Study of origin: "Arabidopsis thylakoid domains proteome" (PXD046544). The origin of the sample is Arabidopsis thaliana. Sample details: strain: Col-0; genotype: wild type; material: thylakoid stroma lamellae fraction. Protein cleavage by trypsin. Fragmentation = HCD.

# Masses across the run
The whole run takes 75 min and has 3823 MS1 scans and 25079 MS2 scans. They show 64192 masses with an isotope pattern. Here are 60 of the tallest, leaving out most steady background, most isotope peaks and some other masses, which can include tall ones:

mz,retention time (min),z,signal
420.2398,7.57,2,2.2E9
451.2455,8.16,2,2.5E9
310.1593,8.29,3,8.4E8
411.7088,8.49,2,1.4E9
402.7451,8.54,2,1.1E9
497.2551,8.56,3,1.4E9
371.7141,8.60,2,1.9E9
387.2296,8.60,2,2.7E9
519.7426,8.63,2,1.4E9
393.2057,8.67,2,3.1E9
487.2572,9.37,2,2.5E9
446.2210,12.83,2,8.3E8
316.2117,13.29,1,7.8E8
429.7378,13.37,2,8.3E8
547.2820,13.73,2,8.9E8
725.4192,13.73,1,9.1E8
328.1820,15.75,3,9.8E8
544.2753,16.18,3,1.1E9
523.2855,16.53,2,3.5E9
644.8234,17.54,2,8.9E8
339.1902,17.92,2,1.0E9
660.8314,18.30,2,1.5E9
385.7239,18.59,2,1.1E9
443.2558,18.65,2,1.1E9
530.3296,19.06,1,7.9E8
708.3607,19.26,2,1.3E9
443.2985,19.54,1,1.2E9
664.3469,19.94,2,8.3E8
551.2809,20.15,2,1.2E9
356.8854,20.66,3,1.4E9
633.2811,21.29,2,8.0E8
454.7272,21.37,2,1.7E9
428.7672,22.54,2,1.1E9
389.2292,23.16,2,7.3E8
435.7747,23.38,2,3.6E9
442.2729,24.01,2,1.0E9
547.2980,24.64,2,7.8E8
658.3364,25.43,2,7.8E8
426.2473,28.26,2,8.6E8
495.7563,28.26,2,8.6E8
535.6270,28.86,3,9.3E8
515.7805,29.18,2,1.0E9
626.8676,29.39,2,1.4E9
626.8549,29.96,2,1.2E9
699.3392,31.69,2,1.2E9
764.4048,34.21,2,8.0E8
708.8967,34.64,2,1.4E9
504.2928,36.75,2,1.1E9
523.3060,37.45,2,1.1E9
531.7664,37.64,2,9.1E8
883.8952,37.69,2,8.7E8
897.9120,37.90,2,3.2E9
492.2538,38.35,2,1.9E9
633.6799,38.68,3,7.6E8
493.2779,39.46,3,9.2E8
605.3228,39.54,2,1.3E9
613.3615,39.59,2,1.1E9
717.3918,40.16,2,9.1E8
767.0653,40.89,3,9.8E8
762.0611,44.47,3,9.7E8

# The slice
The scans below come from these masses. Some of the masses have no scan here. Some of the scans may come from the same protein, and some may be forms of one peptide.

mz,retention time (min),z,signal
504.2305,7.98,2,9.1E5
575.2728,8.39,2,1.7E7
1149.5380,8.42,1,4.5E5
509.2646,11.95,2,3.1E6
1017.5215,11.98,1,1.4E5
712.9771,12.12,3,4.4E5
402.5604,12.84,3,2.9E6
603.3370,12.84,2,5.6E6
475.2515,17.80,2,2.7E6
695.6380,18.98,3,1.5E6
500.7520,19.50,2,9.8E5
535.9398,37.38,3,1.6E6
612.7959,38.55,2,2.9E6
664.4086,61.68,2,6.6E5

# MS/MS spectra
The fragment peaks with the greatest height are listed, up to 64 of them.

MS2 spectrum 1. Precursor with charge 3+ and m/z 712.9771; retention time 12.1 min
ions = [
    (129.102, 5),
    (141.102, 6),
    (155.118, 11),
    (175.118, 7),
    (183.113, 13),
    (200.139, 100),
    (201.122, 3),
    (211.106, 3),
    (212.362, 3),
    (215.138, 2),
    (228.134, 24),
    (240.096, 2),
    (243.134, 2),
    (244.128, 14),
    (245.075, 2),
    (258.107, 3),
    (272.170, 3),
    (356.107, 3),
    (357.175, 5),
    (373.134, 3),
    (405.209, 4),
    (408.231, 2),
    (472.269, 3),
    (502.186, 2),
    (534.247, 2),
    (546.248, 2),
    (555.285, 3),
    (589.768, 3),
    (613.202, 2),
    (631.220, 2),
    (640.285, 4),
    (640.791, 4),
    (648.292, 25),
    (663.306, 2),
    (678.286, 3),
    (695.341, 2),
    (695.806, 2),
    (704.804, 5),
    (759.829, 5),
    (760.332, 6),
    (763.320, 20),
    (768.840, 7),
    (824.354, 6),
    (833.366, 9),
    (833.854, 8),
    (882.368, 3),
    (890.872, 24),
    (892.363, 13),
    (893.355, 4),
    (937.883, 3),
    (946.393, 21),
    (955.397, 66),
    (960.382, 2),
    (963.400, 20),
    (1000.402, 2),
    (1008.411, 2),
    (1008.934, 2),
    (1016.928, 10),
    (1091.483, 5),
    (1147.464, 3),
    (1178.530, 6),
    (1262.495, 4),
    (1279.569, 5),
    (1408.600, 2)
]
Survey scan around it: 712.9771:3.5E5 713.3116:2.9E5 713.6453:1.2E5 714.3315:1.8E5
Fragment matches: 200.14: a2, 955.40: y16++, 648.29: y5, 890.87: y15++, 228.13: b2, 763.32: y6, 963.40: y8, 892.36: y7, 833.37: y14++, 175.12: y1, 768.84: y13++, 1178.53: y10, 824.35: y14-H2O++, 760.33: y13-NH3++, 1279.57: y11, 704.80: y12++, 759.83: y13-H2O++, 1091.48: y9, 357.18: b3, 405.21: y3, 640.79: y11++ iso1, 640.29: y11++, 258.11: int(EQ), 882.37: y15-NH3++, 373.13: int(DEQ), 211.11: b2-NH3, 589.77: y10++, 534.25: y4, 245.08: int(ED), 1408.60: y12, 243.13: int(IE), 215.14: int(IE-CO), 546.25: y9++, 240.10: int(EQ-H2O), 695.81: y12-H2O++
Rank 1: NIEDEQETSKAEN[Deamidated]NETER - firm

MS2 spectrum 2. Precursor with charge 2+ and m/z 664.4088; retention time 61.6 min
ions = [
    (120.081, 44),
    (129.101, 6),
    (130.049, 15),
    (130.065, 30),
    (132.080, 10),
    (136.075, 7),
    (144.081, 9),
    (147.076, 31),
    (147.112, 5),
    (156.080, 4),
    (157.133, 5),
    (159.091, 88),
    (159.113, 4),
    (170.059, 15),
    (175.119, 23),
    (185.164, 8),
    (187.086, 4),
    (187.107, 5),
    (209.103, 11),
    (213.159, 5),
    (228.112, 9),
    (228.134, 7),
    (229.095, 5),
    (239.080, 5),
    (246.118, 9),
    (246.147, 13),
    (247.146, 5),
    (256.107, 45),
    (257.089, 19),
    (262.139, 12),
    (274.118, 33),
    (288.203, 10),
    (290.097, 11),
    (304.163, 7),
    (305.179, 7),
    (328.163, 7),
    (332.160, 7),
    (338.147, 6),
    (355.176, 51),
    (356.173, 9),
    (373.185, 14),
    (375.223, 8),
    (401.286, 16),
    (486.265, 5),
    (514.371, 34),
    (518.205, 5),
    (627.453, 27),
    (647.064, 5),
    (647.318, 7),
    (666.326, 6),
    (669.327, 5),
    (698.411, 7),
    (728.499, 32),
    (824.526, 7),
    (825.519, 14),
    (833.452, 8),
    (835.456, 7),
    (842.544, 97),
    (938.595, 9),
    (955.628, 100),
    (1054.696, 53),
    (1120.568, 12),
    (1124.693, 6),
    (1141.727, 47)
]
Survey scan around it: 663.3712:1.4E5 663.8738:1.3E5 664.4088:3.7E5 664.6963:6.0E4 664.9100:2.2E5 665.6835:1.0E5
Fragment matches: 955.63: y8, 842.54: y7, 159.09: imm. W, 1054.70: y9, 355.18: b3-H2O, 1141.73: y10, 256.11: b2-H2O, 514.37: y4, 274.12: b2, 728.50: y6, 627.45: y5, 175.12: y1, 401.29: y3, 825.52: y7-NH3, 373.19: b3, 288.20: y2, 938.60: y8-NH3, 185.16: int(VL-CO), 824.53: y7-H2O, 228.13: int(LN), 1124.69: y10-NH3, 486.27: b4, 187.11: int(SV), 213.16: int(VL), 159.11: int(SV-CO)
Rank 1: WSVLNTILLLR - firm

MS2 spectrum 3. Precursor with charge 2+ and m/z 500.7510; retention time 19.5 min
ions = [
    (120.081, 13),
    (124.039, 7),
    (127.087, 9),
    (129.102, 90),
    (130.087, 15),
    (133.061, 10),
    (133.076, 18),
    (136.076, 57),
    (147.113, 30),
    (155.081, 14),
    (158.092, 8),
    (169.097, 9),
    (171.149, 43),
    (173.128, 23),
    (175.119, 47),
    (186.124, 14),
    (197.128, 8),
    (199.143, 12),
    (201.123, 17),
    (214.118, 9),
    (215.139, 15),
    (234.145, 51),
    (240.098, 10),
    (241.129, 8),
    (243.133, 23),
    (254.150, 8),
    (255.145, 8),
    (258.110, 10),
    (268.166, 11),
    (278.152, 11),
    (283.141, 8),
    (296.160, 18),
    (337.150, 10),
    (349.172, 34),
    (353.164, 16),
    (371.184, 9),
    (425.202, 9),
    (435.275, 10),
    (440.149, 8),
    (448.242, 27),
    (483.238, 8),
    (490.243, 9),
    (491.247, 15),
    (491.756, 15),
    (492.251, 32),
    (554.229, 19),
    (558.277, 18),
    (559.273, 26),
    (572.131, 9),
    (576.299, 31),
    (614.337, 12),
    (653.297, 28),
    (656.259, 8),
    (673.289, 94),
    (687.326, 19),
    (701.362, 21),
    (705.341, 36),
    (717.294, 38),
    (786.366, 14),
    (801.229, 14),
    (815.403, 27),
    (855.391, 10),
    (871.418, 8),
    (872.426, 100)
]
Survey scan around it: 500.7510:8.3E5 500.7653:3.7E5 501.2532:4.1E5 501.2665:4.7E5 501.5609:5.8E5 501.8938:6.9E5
Fragment matches: 129.10: y1-H2O, 234.15: y2, 705.34: y6, 349.17: y3, 576.30: y5, 147.11: y1, 448.24: y4, 559.27: y5-NH3, 687.33: y6-H2O, 296.16: b3, 130.09: y1-NH3, 155.08: a2, 278.15: b3-H2O, 268.17: a3, 425.20: b4
Rank 1: [Gln->pyro-Glu]-QALEQVDSK - firm

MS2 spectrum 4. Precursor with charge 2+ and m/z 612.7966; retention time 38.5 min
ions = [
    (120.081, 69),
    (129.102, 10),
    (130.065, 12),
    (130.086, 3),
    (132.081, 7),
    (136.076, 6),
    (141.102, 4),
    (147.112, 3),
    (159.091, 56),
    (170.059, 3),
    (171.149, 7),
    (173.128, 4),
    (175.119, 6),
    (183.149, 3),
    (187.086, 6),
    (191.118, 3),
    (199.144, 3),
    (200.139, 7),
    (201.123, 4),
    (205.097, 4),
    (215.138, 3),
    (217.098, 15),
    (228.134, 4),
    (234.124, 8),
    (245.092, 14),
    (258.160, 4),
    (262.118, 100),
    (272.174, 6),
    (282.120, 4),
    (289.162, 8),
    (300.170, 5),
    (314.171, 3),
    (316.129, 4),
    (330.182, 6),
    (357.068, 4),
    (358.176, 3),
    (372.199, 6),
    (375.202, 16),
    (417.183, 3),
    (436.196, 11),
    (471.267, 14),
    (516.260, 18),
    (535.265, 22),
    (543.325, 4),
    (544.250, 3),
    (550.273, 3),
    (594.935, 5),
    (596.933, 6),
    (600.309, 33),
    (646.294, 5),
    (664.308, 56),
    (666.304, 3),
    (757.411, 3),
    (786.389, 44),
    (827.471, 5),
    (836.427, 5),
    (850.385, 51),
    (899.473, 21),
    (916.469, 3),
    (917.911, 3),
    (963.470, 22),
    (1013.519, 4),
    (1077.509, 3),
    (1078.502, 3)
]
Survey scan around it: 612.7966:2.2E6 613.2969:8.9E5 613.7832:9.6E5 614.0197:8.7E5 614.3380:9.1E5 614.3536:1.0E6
Fragment matches: 262.12: b2, 120.08: imm. F, 664.31: y6, 159.09: imm. W, 850.39: y7, 786.39: y7-CH4SO, 600.31: y6-CH4SO, 535.27: y5, 963.47: y8, 899.47: y8-CH4SO, 375.20: b3, 245.09: b2-NH3, 471.27: y5-CH4SO, 436.20: y4, 234.12: a2, 289.16: y3, 200.14: int(NL-CO), 272.17: int(LW-CO), 372.20: y4-CH4SO, 175.12: y1, 300.17: int(LW), 646.29: y6-H2O, 228.13: int(NL), 1013.52: y9-CH4SO, 316.13: int(WE), 358.18: b3-NH3, 417.18: y7-NH3++, 544.25: b4-NH3, 1077.51: y9
Rank 1: FNLWEVM[Oxidation]GGR - firm

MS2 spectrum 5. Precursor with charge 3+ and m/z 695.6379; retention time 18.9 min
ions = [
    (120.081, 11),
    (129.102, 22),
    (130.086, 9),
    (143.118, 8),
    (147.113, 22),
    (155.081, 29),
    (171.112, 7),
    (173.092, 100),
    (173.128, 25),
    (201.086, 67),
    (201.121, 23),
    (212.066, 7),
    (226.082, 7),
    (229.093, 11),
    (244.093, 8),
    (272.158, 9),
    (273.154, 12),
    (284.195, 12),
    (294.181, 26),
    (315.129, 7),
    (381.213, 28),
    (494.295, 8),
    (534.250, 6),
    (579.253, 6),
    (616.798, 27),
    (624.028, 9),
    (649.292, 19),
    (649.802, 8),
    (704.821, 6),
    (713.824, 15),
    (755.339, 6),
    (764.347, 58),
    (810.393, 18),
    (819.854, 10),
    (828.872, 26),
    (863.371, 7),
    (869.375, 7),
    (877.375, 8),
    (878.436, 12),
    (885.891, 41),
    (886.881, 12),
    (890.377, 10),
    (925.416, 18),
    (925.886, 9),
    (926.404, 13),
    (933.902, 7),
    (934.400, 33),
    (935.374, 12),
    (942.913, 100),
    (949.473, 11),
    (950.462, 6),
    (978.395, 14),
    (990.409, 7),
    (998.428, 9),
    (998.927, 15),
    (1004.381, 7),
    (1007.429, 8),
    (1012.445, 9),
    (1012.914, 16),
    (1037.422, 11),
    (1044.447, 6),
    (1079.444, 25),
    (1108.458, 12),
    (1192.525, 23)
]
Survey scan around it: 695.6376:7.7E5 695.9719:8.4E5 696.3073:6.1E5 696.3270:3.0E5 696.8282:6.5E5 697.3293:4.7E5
Fragment matches: 942.91: y16++, 173.09: a2, 201.09: b2, 764.35: y13++, 885.89: y15++, 934.40: y16-NH3++, 381.21: y3, 828.87: y14++, 294.18: y2, 173.13: int(LS-CO), 201.12: int(LS), 129.10: y1-H2O, 147.11: y1, 649.29: y11++, 810.39: y7, 925.42: y8, 713.82: y12++, 998.93: y17-NH3++, 926.40: b8-H2O, 229.09: int(NN), 120.08: imm. F, 819.85: y14-H2O++, 130.09: y1-NH3, 998.43: y17-H2O++, 1012.45: y9, 1007.43: y17++, 244.09: int(EN), 494.30: y4, 877.38: y15-NH3++, 933.90: y16-H2O++, 315.13: b3, 226.08: int(EN-H2O), 755.34: y13-H2O++, 704.82: y12-H2O++
Rank 1: AENNETERESDDSNLSFK - firm

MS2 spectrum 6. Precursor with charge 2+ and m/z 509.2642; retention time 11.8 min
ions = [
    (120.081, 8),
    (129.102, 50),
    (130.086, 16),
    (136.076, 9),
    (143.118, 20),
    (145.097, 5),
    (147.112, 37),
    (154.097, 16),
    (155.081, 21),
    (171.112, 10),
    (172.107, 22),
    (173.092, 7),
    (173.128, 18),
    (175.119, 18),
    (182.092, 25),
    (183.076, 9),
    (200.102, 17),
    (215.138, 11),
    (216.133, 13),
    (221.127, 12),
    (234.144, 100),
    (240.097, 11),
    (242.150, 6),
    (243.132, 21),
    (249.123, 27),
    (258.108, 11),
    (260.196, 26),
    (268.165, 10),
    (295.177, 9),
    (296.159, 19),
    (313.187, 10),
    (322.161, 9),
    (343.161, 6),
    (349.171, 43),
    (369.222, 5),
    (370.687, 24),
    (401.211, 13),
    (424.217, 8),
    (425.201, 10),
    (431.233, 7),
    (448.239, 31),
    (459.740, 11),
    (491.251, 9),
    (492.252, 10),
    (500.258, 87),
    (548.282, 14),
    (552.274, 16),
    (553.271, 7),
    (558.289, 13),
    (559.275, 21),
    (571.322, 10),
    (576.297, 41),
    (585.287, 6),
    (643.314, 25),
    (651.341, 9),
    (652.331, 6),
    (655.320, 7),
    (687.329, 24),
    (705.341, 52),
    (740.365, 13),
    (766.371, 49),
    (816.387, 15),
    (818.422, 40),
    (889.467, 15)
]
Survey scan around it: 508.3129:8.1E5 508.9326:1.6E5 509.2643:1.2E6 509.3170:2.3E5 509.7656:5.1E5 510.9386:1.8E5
Against scan 3, the neutral mass is about 17.03 Da heavier. Shared peaks include that scan's y1, y2, y3, y4, y5 and y6. Shifted by that mass: scan 3's b3 to 313.19.
Fragment matches: 234.14: y2, 500.26: p-H2O++, 705.34: y6, 129.10: y1-H2O, 766.37: b7-H2O, 349.17: y3, 576.30: y5, 818.42: y7, 147.11: y1, 448.24: y4, 182.09: b2-H2O, 687.33: y6-H2O, 172.11: a2, 243.13: int(LE), 559.28: y5-NH3, 296.16: b3-NH3, 200.10: b2, 130.09: y1-NH3, 552.27: b5-H2O, 889.47: y8, 558.29: y5-H2O, 216.13: y2-H2O, 258.11: int(EQ), 215.14: int(LE-CO), 240.10: int(EQ-H2O), 425.20: b4-NH3, 313.19: b3, 183.08: b2-NH3, 651.34: b6-H2O, 295.18: b3-H2O, 424.22: b4-H2O, 652.33: b6-NH3, 343.16: int(QVD)
Rank 1: QALEQVDSK - firm

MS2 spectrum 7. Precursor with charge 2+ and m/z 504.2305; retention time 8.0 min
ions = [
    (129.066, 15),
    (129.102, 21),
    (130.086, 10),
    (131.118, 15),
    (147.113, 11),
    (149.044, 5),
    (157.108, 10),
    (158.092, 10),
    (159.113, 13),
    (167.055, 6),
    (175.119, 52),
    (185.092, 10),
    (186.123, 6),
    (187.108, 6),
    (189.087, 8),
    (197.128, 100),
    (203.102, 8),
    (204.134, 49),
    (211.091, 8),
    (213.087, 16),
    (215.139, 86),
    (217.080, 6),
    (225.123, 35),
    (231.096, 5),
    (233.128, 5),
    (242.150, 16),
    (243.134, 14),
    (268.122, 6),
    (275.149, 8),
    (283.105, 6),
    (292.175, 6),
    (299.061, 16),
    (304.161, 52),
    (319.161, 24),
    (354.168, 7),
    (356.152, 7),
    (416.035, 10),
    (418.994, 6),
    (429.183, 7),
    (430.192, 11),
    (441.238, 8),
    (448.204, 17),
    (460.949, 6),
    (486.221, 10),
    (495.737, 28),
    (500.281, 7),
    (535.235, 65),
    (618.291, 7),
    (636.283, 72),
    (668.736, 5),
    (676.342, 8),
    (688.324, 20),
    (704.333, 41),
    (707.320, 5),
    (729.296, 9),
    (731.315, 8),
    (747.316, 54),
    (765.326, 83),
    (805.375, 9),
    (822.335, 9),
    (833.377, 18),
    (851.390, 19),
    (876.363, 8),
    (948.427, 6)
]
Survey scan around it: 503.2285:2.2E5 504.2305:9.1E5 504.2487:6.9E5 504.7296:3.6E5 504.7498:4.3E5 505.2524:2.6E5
Fragment matches: 215.14: a2, 765.33: y7, 636.28: y6, 535.24: y5, 747.32: y7-H2O, 204.13: y2, 225.12: b2-H2O, 319.16: y3, 129.10: y1-H2O, 448.20: y4, 213.09: int(ET-H2O), 243.13: b2, 147.11: y1, 430.19: y4-H2O, 130.09: y1-NH3, 189.09: int(TS), 203.10: int(ET-CO), 354.17: b3-H2O, 217.08: int(SE), 268.12: y5++, 187.11: y2-NH3, 186.12: y2-H2O, 231.10: int(ET)
Rank 1: EIETSEDGK - firm

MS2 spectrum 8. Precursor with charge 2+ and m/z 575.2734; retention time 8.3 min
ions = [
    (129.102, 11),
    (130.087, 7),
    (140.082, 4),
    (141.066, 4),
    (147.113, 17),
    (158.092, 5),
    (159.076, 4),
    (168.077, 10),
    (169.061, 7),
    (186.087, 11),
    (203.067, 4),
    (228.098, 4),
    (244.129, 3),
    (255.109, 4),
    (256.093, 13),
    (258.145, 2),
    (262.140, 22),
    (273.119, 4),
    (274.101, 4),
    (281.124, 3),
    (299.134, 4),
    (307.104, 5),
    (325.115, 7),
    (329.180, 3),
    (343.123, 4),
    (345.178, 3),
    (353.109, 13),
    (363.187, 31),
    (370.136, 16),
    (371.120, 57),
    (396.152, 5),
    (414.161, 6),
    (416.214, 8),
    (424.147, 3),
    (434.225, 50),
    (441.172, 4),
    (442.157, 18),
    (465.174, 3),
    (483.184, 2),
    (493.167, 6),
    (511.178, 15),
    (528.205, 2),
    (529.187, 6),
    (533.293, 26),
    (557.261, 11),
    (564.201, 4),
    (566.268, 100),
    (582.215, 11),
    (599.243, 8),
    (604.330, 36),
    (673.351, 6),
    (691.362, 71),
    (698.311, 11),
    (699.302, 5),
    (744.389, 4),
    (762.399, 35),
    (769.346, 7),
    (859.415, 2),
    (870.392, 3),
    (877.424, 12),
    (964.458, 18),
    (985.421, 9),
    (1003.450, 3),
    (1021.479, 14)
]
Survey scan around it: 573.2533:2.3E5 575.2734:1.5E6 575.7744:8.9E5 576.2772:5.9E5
Fragment matches: 566.27: p-H2O++, 691.36: y7, 371.12: b4-NH3, 434.23: y4, 604.33: y6, 762.40: y8, 363.19: y3, 533.29: y5, 262.14: y2, 442.16: b5-NH3, 964.46: y10, 147.11: y1, 370.14: b4-H2O, 1021.48: y11, 256.09: b3-NH3, 877.42: y9, 698.31: b8-H2O, 186.09: b2, 129.10: y1-H2O, 168.08: b2-H2O, 985.42: b11-H2O, 416.21: y4-H2O, 599.24: b7-H2O, 169.06: b2-NH3, 769.35: b9-H2O, 130.09: y1-NH3, 673.35: y7-H2O, 529.19: b6-NH3, 158.09: a2, 744.39: y8-H2O, 141.07: int(AS-H2O), 159.08: int(AS), 203.07: int(SD), 441.17: b5-H2O, 274.10: int(SDA), 273.12: b3, 255.11: b3-H2O, 329.18: int(ASAV), 244.13: y2-H2O, 345.18: y3-H2O, 870.39: b10-H2O, 258.15: int(SAV), 528.21: b6-H2O, 859.42: y9-H2O
Rank 1: QGSDASAVATDK - firm

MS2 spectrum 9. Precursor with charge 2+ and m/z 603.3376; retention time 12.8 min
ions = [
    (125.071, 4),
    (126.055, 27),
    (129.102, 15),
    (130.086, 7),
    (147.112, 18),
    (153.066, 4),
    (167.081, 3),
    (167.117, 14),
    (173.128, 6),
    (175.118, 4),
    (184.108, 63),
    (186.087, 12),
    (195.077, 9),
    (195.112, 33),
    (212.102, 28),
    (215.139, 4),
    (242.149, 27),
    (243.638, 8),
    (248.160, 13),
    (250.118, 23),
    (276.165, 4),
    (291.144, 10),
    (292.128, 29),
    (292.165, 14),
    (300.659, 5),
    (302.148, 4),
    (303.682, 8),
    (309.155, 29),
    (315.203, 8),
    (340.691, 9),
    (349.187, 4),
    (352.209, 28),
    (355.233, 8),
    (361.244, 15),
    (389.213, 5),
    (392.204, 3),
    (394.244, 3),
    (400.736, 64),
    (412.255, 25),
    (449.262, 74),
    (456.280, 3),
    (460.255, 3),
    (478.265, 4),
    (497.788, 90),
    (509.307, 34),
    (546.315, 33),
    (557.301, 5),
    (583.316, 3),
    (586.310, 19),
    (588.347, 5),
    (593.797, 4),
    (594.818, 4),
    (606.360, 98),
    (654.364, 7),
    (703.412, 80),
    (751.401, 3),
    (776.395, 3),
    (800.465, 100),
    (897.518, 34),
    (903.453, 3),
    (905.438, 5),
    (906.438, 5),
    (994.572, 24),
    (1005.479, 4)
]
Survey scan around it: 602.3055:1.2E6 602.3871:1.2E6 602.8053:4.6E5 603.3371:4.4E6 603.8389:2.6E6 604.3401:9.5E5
Fragment matches: 800.47: y8, 606.36: y6, 497.79: y10++, 703.41: y7, 449.26: y9++, 400.74: y8++, 184.11: a2, 509.31: y5, 897.52: y9, 195.11: int(PP), 546.32: y11++, 292.13: b3-NH3, 309.16: b3, 352.21: y7++, 212.10: b2, 412.26: y4, 994.57: y10, 147.11: y1, 129.10: y1-H2O, 292.17: int(PPP), 167.12: int(PP-CO), 291.14: b3-H2O, 195.08: b2-NH3, 315.20: y3, 303.68: y6++, 130.09: y1-NH3, 594.82: p-NH3++, 460.26: int(PPPPA), 394.24: y4-H2O
Rank 1: NPPPPPPPPPAK - firm

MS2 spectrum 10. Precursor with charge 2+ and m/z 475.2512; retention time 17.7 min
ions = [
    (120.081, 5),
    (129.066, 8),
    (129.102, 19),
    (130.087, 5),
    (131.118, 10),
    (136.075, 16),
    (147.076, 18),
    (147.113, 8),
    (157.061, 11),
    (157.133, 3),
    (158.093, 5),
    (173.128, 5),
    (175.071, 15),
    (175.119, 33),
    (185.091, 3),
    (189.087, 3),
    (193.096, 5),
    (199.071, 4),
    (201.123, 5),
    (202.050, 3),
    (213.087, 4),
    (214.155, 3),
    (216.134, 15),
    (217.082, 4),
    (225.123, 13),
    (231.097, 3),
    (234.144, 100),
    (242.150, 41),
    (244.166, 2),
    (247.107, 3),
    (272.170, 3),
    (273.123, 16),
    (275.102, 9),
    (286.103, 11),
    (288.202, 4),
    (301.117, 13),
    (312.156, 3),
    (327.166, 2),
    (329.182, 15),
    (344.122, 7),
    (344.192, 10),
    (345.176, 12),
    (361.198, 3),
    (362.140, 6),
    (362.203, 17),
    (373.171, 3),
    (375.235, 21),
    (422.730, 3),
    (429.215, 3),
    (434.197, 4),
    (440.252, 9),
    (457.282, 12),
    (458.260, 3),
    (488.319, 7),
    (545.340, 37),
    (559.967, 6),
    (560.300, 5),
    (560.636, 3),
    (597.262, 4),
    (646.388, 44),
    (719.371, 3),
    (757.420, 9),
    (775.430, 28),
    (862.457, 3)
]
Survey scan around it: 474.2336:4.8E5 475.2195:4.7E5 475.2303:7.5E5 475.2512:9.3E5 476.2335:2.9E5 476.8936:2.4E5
Fragment matches: 646.39: y6, 545.34: y5, 175.12: y1, 775.43: y7, 375.24: y3, 147.08: a2, 175.07: b2, 157.06: b2-H2O, 286.10: b3-H2O, 757.42: y7-H2O, 488.32: y4, 158.09: y1-NH3, 288.20: y2, 422.73: y8-H2O++, 862.46: y8
Rank 1: SSETGLSIR - firm

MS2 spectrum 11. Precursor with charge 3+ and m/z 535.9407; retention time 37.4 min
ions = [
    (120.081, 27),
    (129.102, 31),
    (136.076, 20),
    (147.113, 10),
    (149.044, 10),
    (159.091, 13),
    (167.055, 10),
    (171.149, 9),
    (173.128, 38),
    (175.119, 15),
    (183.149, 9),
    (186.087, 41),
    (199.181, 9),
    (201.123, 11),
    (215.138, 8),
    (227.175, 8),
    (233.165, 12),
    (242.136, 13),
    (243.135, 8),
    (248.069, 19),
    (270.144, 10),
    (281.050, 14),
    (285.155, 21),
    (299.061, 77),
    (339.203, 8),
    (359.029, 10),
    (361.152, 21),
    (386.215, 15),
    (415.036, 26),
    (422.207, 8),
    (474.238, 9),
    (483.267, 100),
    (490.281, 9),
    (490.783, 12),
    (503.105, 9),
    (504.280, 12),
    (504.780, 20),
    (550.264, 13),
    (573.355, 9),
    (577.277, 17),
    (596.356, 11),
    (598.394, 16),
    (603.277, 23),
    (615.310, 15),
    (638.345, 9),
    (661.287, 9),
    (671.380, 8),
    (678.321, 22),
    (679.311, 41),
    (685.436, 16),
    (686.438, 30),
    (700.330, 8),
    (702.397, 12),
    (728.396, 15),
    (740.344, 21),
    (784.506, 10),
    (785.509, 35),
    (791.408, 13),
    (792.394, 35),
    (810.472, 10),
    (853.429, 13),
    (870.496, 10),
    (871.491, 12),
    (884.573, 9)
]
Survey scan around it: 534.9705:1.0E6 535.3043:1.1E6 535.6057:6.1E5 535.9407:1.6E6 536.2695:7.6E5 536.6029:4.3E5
Fragment matches: 679.31: y5, 792.39: y6, 129.10: y1-H2O, 603.28: b5, 361.15: b3, 248.07: b2, 728.40: y6-CH4SO, 615.31: y5-CH4SO, 550.26: y4, 147.11: y1, 474.24: b4, 661.29: y5-H2O, 422.21: y3, 700.33: b6
Rank 1: SC[Carbamidomethyl]ILEPLIEQM[Oxidation]QK isolated at M+1 - firm

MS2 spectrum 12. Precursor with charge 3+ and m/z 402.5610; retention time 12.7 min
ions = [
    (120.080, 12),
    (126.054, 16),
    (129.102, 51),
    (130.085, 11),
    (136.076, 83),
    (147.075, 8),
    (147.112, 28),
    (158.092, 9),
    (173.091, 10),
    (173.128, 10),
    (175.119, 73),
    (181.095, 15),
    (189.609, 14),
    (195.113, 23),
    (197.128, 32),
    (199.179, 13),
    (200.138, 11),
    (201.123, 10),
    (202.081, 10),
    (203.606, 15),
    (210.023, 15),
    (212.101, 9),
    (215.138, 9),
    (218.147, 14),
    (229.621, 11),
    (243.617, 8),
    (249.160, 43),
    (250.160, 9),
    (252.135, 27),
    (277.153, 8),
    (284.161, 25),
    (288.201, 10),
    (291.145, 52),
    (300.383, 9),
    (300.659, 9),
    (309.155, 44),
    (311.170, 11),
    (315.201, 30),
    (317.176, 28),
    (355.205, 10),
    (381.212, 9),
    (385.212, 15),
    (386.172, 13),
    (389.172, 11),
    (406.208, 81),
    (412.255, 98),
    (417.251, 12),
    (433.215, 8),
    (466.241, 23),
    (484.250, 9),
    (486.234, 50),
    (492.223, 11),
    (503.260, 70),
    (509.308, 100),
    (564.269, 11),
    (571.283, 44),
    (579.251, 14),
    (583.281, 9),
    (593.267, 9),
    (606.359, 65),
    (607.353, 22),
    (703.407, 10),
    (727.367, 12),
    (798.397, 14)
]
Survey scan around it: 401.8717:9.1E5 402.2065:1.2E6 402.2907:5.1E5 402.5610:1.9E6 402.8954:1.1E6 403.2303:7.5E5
The same neutral mass as scan 9, at another charge and at about the same time. Shared peaks include scan 9's b2, b3, y1, y3, y4, y5, y6 and y7.
Fragment matches: 509.31: y5, 412.26: y4, 406.21: b4, 503.26: b5, 606.36: y6, 291.15: b3-H2O, 129.10: y1-H2O, 486.23: b5-NH3, 309.16: b3, 315.20: y3, 147.11: y1, 195.11: int(PP), 218.15: y2, 200.14: y2-H2O, 130.09: y1-NH3, 201.12: y2-NH3, 703.41: y7, 212.10: b2, 583.28: b6-NH3
Rank 1: NPPPPPPPPPAK - firm

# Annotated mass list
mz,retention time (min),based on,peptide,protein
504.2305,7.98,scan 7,EIETSEDGK,LACS9
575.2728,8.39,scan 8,QGSDASAVATDK,ndhS
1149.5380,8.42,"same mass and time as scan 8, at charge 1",QGSDASAVATDK,ndhS
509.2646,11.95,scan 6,QALEQVDSK,Stress regulated protein (A0A178UAB4)
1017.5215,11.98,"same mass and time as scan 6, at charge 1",QALEQVDSK,Stress regulated protein (A0A178UAB4)
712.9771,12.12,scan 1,NIEDEQETSKAEN[Deamidated]NETER,ndhS
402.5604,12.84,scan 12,NPPPPPPPPPAK,ndhS
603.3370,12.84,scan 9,NPPPPPPPPPAK,ndhS
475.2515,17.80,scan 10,SSETGLSIR,Stress regulated protein (A0A178UAB4)
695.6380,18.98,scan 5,AENNETERESDDSNLSFK,ndhS
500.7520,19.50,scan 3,[Gln->pyro-Glu]-QALEQVDSK,Stress regulated protein (A0A178UAB4)
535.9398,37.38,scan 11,SC[Carbamidomethyl]ILEPLIEQM[Oxidation]QK isolated at M+1,ndhS
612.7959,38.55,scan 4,FNLWEVM[Oxidation]GGR,ndhS
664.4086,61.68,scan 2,WSVLNTILLLR,Stress regulated protein (A0A178UAB4)

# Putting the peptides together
- Scans 1, 4, 5, 8, 9, 11 and 12: 6 peptides of NAD(P)H-quinone oxidoreductase subunit S, chloroplastic (ndhS, Q9T0A4). These scans cover residues 53-62, 78-105, 136-159 and 233-245 of its 250 residues.
- Scans 2, 3, 6 and 10: 3 peptides of Stress regulated protein (AXX17_At5g27180, A0A178UAB4). These scans cover residues 34-42, 44-52 and 338-348 of its 383 residues.